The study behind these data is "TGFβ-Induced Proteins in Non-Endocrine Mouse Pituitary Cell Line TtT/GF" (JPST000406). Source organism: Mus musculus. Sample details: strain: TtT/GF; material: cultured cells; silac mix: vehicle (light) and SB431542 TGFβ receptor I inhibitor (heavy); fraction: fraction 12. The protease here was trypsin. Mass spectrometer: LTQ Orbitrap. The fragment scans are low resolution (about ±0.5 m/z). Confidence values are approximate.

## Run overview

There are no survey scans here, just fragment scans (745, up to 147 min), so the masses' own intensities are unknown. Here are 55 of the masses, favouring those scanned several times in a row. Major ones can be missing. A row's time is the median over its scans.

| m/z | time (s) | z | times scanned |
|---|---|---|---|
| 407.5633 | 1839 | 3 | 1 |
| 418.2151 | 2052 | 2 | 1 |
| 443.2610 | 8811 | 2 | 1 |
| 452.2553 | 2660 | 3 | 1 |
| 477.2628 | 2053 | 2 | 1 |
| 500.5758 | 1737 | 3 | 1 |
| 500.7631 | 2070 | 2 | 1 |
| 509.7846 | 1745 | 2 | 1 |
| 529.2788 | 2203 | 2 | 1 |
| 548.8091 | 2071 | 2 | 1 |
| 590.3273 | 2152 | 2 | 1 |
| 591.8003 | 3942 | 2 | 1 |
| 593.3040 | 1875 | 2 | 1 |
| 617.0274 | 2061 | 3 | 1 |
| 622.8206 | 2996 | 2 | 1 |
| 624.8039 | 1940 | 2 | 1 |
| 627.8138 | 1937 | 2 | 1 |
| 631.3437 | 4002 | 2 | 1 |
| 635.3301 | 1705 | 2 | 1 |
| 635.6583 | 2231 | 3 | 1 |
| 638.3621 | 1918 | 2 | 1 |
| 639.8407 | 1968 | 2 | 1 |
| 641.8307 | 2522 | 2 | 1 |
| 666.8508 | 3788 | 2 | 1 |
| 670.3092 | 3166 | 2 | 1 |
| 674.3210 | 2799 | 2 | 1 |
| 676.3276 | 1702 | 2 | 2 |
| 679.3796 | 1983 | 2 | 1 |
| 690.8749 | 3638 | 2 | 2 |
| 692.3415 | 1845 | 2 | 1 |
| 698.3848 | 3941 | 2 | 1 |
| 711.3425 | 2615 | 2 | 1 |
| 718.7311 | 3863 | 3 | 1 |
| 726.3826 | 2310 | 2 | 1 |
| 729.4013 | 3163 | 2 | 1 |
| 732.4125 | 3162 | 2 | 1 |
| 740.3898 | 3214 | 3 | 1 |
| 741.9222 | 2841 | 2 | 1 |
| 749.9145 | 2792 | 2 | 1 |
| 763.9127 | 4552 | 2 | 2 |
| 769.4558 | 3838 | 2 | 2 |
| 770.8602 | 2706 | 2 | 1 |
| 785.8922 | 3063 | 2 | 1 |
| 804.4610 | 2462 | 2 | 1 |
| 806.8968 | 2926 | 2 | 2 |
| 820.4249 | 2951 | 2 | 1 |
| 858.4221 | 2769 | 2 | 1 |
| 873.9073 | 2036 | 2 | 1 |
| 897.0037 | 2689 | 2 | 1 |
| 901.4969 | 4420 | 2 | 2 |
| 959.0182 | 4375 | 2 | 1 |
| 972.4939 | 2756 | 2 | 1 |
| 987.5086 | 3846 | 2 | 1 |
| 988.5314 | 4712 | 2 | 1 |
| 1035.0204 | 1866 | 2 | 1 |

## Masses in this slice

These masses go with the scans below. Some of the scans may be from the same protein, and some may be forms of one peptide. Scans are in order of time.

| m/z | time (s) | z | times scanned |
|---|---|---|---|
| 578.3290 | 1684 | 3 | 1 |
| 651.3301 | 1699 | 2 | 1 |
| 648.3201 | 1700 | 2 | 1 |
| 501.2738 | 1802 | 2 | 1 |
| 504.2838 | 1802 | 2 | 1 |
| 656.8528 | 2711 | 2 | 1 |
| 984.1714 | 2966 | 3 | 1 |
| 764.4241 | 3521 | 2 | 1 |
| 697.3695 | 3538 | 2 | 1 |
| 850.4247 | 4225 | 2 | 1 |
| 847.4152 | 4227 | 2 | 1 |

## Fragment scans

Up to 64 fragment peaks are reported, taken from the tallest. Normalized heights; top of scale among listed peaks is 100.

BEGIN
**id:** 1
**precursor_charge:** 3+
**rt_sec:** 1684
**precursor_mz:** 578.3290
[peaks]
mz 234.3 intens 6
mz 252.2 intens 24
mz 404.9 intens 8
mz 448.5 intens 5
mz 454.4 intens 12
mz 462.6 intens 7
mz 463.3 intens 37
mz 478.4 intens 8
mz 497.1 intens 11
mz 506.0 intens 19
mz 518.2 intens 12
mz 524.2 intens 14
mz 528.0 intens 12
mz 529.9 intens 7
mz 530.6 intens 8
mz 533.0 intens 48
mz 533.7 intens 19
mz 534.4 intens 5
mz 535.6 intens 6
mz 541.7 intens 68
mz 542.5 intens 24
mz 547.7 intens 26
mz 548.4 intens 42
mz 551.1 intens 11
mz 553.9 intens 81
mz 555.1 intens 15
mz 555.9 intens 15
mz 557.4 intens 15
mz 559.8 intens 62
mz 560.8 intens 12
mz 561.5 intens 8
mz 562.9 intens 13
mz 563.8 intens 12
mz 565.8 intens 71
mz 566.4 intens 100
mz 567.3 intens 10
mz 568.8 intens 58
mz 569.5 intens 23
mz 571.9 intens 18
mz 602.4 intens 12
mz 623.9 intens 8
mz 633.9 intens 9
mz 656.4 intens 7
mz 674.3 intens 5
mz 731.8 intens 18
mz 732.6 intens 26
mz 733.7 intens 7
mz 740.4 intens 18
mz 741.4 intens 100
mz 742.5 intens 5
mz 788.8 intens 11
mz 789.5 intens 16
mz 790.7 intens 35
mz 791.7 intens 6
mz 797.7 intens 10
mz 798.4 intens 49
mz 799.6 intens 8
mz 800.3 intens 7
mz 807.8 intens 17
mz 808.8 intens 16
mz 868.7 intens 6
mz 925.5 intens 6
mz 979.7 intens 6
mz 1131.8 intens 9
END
Peak labels:
566.4	y10++
741.4	y13++ or b13++
798.4	y14++
533.0	y14+++
463.3	b8++
732.6	b13-H2O++ or y13-H2O++
252.2	y2 or b2
557.4	y10-H2O++
602.4	b5
518.2	y9++
528.0	b14+++
454.4	b8-H2O++
1131.8	y10
404.9	y7++
478.4	y4
561.5	b10++
925.5	b8
Potential peptides:
1. HNSEK[Label:13C(6)]PPEPVK[Label:13C(6)]PEVK[Label:13C(6)], 99%
Source protein: Cysteine and histidine-rich domain-containing protein 1 (Chordc1, Q9D1P4)

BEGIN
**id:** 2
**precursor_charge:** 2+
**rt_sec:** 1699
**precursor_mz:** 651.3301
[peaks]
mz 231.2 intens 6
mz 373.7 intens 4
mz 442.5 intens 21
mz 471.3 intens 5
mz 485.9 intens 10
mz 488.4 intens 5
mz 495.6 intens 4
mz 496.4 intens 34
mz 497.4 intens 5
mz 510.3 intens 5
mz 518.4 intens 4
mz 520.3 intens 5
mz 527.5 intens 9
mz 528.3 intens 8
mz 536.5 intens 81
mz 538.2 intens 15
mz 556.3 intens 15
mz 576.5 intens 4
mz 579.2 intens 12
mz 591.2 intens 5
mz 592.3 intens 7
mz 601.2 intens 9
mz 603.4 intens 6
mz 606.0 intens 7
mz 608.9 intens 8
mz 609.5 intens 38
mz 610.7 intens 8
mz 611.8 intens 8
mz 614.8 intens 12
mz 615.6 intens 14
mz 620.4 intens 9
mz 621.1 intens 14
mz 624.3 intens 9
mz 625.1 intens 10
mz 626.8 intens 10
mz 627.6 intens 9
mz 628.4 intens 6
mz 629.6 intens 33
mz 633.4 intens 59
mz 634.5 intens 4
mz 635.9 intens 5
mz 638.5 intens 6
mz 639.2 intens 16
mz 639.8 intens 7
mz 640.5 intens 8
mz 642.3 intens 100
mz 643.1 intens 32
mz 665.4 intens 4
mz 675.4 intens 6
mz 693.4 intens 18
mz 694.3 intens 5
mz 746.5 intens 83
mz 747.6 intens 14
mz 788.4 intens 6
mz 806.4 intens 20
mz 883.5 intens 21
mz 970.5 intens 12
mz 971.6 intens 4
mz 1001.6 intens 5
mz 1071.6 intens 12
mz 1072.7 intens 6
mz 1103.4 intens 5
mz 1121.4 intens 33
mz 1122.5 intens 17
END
Peak labels:
642.3	parent-H2O++
746.5	y6
536.5	y9++
609.5	y5
496.4	y4
1121.4	b10
442.5	y7++
883.5	y7
806.4	b7
693.4	b6
1122.5	b10 M+1
556.3	b5
538.2	b5-H2O
747.6	y6 M+1
1071.6	y9
970.5	y8
485.9	y8++
601.2	y10++
527.5	y9-H2O++
610.7	y5 M+1
1072.7	y9 M+1
788.4	b7-H2O
675.4	b6-H2O
231.2	b2
497.4	y4 M+1
694.3	b6 M+1
373.7	y6++
665.4	a6
971.6	y8 M+1
Potential peptides:
1. TETSHHLSLDR[Label:13C(6)], 99%
Source protein: Arf-GAP with SH3 domain, ANK repeat and PH domain-containing protein 1 (Asap1, Q9QWY8)

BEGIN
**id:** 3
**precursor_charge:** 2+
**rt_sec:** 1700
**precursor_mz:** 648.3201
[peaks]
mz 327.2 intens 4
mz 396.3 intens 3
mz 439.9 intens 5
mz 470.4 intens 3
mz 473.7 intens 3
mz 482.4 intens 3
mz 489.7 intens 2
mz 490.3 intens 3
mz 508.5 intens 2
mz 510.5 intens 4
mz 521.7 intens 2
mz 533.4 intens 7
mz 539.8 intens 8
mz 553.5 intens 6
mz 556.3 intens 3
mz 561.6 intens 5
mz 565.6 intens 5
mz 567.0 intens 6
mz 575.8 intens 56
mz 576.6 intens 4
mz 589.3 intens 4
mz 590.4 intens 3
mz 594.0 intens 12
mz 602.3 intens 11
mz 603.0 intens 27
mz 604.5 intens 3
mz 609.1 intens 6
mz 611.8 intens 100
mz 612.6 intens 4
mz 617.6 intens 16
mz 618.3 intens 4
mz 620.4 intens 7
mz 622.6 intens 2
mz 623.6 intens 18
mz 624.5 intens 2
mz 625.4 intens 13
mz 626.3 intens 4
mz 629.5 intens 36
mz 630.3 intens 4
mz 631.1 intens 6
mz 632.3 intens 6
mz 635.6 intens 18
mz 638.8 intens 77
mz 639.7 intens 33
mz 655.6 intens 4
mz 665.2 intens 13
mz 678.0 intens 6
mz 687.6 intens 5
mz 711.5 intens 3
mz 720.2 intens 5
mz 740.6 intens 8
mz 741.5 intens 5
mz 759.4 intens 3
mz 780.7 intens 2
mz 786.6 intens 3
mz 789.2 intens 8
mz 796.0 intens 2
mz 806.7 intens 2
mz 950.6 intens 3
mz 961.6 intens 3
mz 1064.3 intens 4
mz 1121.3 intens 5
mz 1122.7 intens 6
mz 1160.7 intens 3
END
Peak labels:
665.2	a6
556.3	b5
490.3	y4
Potential peptides:
1. TETSHHLSLDR, 90%
Source protein: Arf-GAP with SH3 domain, ANK repeat and PH domain-containing protein 1 (Asap1, Q9QWY8)

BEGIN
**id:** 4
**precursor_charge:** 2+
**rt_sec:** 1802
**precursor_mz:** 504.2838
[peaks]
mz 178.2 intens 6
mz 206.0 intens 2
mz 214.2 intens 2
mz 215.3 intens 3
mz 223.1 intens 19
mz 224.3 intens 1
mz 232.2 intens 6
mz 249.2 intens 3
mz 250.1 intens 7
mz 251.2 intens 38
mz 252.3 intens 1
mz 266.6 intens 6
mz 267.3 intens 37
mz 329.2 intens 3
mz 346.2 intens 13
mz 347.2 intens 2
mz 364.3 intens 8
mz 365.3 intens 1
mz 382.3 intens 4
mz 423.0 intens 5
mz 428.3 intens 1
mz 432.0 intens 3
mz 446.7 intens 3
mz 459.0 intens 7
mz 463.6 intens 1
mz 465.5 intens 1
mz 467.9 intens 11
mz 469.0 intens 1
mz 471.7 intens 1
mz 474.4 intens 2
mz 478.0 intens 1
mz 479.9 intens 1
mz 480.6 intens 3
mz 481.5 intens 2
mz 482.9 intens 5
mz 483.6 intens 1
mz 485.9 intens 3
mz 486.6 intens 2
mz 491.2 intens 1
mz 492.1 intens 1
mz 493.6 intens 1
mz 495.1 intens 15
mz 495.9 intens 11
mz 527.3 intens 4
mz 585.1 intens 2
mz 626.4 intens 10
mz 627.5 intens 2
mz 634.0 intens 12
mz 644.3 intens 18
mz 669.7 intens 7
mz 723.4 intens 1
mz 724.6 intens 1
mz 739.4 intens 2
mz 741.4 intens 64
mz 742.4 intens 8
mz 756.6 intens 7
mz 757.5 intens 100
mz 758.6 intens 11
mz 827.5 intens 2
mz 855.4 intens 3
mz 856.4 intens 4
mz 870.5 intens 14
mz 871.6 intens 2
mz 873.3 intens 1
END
Peak labels:
757.5	y6
741.4	b6
251.2	b2
267.3	y2
223.1	a2
644.3	y5
495.1	parent-H2O++
870.5	y7
346.2	b3-H2O
758.6	y6 M+1
626.4	b5
364.3	b3
742.4	b6 M+1
250.1	y2-NH3
527.3	b4
382.3	y3
249.2	y2-H2O
855.4	b7
627.5	b5 M+1
739.4	y6-H2O
871.6	y7 M+1
Potential peptides:
1. HIIYVDNK[Label:13C(6)], 99%
Source protein: Long-chain-fatty-acid--CoA ligase 4 (Acsl4, Q9QUJ7)

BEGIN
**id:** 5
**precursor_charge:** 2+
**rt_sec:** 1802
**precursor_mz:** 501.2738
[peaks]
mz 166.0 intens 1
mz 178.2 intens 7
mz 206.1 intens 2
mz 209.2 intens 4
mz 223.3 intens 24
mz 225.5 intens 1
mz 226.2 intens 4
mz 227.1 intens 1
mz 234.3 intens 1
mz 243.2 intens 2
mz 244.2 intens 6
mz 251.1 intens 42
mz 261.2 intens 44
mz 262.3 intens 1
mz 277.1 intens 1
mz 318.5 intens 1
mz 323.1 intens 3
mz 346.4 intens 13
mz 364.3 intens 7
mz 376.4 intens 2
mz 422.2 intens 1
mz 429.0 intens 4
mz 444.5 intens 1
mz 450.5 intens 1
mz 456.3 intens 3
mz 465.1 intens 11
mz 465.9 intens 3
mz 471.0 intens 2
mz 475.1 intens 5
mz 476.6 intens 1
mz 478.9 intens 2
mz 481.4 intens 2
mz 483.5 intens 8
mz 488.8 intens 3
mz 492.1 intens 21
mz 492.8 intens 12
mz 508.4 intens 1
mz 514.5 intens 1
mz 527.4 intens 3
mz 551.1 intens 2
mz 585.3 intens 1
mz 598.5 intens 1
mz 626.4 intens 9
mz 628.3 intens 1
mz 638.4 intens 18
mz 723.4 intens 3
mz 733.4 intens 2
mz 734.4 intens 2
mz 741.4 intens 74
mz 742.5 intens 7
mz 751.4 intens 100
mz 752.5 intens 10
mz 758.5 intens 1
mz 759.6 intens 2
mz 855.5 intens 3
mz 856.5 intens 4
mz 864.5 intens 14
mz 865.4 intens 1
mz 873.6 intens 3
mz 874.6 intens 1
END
Against scan 4, the neutral mass is about 6.02 Da lighter. Shared peaks include that scan's b2, b3, b4, b5, b6 and b7. Shifted by that mass: that scan's y2 to 261.2, y5 to 638.4, y6 to 751.4, y7 to 864.5.
Peak labels:
751.4	y6
741.4	b6
261.2	y2
251.1	b2
223.3	a2
492.1	parent-H2O++
638.4	y5
864.5	y7
346.4	b3-H2O
752.5	y6 M+1
626.4	b5
742.5	b6 M+1
364.3	b3
244.2	y2-NH3
527.4	b4
855.5	b7
723.4	b6-H2O
243.2	y2-H2O
865.4	y7 M+1
Potential peptides:
1. HIIYVDNK, 99%
Source protein: Long-chain-fatty-acid--CoA ligase 4 (Acsl4, Q9QUJ7)

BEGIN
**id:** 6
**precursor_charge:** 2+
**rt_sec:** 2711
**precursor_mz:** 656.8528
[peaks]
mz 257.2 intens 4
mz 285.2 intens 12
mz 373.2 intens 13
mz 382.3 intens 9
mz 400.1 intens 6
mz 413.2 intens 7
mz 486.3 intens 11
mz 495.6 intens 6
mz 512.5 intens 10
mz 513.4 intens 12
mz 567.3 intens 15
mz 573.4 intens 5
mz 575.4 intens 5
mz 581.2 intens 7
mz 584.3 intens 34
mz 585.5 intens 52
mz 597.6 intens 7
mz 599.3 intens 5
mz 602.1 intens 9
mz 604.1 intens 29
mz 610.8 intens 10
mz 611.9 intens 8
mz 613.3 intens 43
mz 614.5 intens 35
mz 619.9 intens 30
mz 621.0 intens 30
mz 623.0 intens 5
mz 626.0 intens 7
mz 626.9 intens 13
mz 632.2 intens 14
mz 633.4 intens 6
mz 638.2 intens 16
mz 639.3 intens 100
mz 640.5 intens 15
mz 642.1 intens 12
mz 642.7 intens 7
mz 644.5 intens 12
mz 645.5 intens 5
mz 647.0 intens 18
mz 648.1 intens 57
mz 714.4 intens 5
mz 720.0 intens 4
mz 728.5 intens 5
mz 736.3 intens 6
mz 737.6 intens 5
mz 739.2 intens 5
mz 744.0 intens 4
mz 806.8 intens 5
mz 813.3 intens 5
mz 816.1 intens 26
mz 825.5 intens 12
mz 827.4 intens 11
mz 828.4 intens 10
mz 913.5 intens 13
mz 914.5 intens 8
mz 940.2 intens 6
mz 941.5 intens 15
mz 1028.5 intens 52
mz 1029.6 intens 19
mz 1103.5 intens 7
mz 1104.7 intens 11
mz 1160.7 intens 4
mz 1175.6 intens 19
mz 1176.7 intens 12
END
Peak labels:
648.1	parent-H2O++
1028.5	y9
1029.6	y9 M+1
1175.6	y10
373.2	y3
913.5	y8
285.2	b2
1176.7	y10 M+1
827.4	b7
486.3	y4
914.5	y8 M+1
1103.5	b9
400.1	b3
599.3	y5
714.4	b6
257.2	a2
1160.7	b10
Potential peptides:
1. HFDSQVIIYGK[Label:13C(6)], 99%
Source protein: Phosphatidylinositol-3-phosphatase SAC1 (Sacm1l, Q9EP69)

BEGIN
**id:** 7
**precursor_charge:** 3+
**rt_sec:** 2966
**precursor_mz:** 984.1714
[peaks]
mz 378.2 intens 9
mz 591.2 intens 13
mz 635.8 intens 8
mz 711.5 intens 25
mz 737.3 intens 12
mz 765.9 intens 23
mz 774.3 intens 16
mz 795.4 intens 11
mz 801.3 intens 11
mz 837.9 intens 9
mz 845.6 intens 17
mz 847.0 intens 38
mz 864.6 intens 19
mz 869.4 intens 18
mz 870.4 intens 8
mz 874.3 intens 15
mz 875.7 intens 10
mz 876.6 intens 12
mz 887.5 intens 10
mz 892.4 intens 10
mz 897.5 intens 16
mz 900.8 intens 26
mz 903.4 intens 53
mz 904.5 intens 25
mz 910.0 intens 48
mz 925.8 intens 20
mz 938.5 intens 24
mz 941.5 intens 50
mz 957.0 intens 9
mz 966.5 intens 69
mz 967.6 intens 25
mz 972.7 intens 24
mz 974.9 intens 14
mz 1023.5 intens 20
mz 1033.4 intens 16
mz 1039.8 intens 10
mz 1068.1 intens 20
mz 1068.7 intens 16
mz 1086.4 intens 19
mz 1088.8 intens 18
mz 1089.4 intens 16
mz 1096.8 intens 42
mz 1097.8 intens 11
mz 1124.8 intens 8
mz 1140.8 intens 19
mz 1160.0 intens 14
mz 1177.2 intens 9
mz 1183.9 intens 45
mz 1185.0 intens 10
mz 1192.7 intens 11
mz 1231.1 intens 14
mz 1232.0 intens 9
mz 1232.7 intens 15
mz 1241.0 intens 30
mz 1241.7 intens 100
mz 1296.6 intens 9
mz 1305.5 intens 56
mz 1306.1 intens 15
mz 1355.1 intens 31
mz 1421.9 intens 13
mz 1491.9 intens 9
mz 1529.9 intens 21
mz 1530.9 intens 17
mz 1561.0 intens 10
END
Peak labels:
1305.5	y27++
903.4	y18++ or y28+++
941.5	y10-NH3
1183.9	y25++
1096.8	y23++
1355.1	y28++
1241.0	y26++
711.5	b14++
938.5	y19++
1529.9	y16
1068.1	y22++
1023.5	b21-H2O++
1086.4	y11
869.4	y9-H2O
1530.9	y16 M+1
1089.4	b22++
774.3	y8
887.5	y9
1039.8	y21++
870.4	y9-H2O M+1
Potential peptides:
1. IEVQDSSGGTTALR[Label:13C(6)]PSASTQALSSSVSSSK[Label:13C(6)], 90%
Source protein: DNA damage-binding protein 1 (Ddb1, Q3U1J4)

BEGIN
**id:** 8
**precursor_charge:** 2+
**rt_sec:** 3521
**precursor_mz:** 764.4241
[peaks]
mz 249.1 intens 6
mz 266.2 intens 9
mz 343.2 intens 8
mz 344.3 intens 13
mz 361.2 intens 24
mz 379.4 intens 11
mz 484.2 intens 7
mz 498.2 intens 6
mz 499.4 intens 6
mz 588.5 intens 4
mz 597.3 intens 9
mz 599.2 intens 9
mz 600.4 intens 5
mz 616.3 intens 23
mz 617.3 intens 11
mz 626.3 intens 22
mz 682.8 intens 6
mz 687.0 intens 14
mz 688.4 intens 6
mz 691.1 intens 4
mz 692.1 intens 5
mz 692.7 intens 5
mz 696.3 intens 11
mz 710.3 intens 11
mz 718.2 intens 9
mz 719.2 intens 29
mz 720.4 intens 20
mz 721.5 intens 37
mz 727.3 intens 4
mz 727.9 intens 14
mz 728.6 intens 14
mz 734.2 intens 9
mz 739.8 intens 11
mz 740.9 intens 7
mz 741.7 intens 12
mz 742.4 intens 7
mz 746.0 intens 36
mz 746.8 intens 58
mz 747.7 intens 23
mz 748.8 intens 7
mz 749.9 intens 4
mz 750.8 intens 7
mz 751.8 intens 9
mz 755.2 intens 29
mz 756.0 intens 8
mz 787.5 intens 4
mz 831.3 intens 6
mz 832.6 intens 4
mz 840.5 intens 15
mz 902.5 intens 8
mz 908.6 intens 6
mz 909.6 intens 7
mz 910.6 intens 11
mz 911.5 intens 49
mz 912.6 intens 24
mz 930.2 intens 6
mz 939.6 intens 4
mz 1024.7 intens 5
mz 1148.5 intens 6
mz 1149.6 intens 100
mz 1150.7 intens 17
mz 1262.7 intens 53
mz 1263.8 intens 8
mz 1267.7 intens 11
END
Peak labels:
1149.6	y10
1262.7	y11
361.2	b3-H2O
626.3	y5
1150.7	y10 M+1
840.5	y7
687.0	y12-H2O++
379.4	b3
696.3	y12++
266.2	b2
1263.8	y11 M+1
902.5	b8
249.1	b2-NH3
688.4	b6
787.5	b7
939.6	y8
Potential peptides:
1. HQLPLVVDAIC[Carbamidomethyl]TR[Label:13C(6)], 99%
Source protein: Rabankyrin-5 (Ankfy1, Q810B6)

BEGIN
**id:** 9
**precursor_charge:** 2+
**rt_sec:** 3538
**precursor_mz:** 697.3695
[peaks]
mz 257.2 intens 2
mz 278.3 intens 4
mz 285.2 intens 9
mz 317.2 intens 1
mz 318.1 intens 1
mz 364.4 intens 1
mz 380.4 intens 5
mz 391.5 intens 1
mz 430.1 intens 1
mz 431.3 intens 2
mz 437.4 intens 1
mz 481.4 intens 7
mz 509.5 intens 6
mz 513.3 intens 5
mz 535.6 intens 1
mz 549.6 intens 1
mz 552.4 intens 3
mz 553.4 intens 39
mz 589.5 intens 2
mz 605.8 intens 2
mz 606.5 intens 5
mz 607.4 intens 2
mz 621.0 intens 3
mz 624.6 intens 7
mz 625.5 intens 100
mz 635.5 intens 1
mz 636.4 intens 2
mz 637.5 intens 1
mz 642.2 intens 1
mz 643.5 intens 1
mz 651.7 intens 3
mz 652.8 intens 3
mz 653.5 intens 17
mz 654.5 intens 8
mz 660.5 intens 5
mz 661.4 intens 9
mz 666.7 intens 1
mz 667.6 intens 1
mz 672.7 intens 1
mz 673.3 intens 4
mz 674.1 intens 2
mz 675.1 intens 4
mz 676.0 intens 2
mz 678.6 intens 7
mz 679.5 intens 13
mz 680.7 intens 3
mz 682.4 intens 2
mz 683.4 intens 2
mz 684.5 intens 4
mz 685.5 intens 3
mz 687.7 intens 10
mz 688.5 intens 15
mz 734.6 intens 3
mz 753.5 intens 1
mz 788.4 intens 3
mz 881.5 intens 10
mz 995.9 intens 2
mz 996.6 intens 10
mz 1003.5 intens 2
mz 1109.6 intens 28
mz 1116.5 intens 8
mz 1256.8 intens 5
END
Peak labels:
1109.6	y10
688.5	parent-H2O++
996.6	y9
881.5	y8
285.2	b2
1116.5	b10
660.5	b5
606.5	y6
1256.8	y11
513.3	b4
380.4	b3-H2O
278.3	y2
734.6	y7
788.4	b6
257.2	a2
1003.5	b9
589.5	y6-NH3
607.4	y6 M+1
Potential peptides:
1. HFLDFQGSAIPR[Label:13C(6)], 99%
Source protein: Prostaglandin reductase-3 (Ptgr3, Q8BGC4)

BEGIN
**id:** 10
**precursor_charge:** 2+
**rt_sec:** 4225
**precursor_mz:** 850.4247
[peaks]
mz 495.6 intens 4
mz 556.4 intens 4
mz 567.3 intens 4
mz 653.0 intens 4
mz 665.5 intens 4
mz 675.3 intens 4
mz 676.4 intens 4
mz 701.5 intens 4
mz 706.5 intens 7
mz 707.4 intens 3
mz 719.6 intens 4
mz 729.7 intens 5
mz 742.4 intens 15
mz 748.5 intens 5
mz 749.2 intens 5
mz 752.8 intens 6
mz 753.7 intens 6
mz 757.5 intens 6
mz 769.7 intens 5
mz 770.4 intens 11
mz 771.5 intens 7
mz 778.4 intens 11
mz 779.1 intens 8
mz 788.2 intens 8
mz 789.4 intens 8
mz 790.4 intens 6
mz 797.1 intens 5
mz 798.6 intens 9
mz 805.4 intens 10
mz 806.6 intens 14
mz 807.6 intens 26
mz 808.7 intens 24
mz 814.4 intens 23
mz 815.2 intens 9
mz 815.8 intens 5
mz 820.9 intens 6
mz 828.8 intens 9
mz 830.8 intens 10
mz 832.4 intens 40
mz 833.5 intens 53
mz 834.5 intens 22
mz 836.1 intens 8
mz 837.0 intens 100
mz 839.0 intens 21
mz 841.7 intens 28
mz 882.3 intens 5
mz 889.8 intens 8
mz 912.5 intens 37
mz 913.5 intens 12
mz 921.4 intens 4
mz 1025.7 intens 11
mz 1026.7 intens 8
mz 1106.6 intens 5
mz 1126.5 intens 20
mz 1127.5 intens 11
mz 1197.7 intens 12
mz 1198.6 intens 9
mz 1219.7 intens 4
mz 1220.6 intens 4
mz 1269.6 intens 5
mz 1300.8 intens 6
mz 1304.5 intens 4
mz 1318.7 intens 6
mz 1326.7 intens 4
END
Peak labels:
912.5	y9
841.7	parent-H2O++
1126.5	y11
913.5	y9 M+1
1197.7	y12
770.4	b9-H2O
1025.7	y10
1127.5	y11 M+1
1198.6	y12 M+1
788.2	b9
1026.7	y10 M+1
771.5	b9-H2O M+1
757.5	y16++
1318.7	b14
1106.6	b12
1219.7	b13
665.5	y7
556.4	b7-H2O
1220.6	b13 M+1
675.3	b8
Potential peptides:
1. ADMGGAATIC[Carbamidomethyl]SAIVSAAK[Label:13C(6)], 99%
Source protein: Cytosol aminopeptidase (Lap3, Q9CPY7)

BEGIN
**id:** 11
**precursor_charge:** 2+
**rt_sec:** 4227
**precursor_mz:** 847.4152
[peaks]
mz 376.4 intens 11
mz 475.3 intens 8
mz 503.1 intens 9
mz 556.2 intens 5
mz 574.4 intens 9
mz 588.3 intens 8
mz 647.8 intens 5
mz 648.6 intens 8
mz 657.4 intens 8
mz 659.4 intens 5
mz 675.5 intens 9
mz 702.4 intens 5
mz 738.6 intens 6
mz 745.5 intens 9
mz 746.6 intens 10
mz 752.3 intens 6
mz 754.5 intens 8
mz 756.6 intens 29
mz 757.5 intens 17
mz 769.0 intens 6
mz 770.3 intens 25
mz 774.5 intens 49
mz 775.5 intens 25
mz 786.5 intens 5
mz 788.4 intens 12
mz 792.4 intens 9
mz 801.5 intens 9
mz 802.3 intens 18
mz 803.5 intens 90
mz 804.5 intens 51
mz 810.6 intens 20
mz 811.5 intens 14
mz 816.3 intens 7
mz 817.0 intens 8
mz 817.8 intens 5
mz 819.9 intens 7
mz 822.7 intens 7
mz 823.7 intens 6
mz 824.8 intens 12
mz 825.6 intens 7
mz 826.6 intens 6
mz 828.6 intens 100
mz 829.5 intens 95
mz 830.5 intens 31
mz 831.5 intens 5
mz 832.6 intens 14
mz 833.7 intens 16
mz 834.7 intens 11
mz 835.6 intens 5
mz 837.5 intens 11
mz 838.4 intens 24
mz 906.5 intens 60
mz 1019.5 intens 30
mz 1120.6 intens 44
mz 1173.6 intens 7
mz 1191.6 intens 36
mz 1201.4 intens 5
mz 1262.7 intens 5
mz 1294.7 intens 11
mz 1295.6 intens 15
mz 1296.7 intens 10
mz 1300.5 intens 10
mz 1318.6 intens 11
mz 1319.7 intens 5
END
Against scan 10, the neutral mass is about 6.02 Da lighter. Shared peaks include that scan's b9 and b14. Moved by the same mass: scan 10's y7 to 659.4, y9 to 906.5, y10 to 1019.5, y11 to 1120.6, y12 to 1191.6.
Peak labels:
906.5	y9
1120.6	y11
1191.6	y12
1019.5	y10
770.3	b9-H2O
838.4	parent-H2O++
788.4	b9
1318.6	b14
376.4	y4
745.5	y16-H2O++
503.1	b6
657.4	b8-H2O
754.5	y16++
588.3	y6
1173.6	y12-H2O
1262.7	y13
659.4	y7
1201.4	b13-H2O
556.2	b7-H2O
Potential peptides:
1. ADMGGAATIC[Carbamidomethyl]SAIVSAAK, 99%
Source protein: Cytosol aminopeptidase (Lap3, Q9CPY7)

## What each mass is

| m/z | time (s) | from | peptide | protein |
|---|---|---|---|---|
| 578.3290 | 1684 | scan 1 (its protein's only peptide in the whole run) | HNSEK[Label:13C(6)]PPEPVK[Label:13C(6)]PEVK[Label:13C(6)] | Chordc1 (rests on one peptide) |
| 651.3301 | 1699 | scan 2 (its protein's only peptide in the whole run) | TETSHHLSLDR[Label:13C(6)] | Asap1 (rests on one peptide) |
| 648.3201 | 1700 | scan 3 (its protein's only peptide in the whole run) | TETSHHLSLDR | Asap1 (rests on one peptide) |
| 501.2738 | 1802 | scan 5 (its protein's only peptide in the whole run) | HIIYVDNK | Acsl4 (rests on one peptide) |
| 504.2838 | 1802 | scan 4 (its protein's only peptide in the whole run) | HIIYVDNK[Label:13C(6)] | Acsl4 (rests on one peptide) |
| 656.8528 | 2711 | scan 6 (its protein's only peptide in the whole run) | HFDSQVIIYGK[Label:13C(6)] | Sacm1l (rests on one peptide) |
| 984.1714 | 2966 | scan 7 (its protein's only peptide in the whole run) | IEVQDSSGGTTALR[Label:13C(6)]PSASTQALSSSVSSSK[Label:13C(6)] | Ddb1 (rests on one peptide) |
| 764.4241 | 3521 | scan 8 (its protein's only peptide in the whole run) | HQLPLVVDAIC[Carbamidomethyl]TR[Label:13C(6)] | Ankfy1 (rests on one peptide) |
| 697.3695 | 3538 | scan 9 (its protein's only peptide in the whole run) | HFLDFQGSAIPR[Label:13C(6)] | Ptgr3 (rests on one peptide) |
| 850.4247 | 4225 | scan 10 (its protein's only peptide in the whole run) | ADMGGAATIC[Carbamidomethyl]SAIVSAAK[Label:13C(6)] | Lap3 (rests on one peptide) |
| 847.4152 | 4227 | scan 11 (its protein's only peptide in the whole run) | ADMGGAATIC[Carbamidomethyl]SAIVSAAK | Lap3 (rests on one peptide) |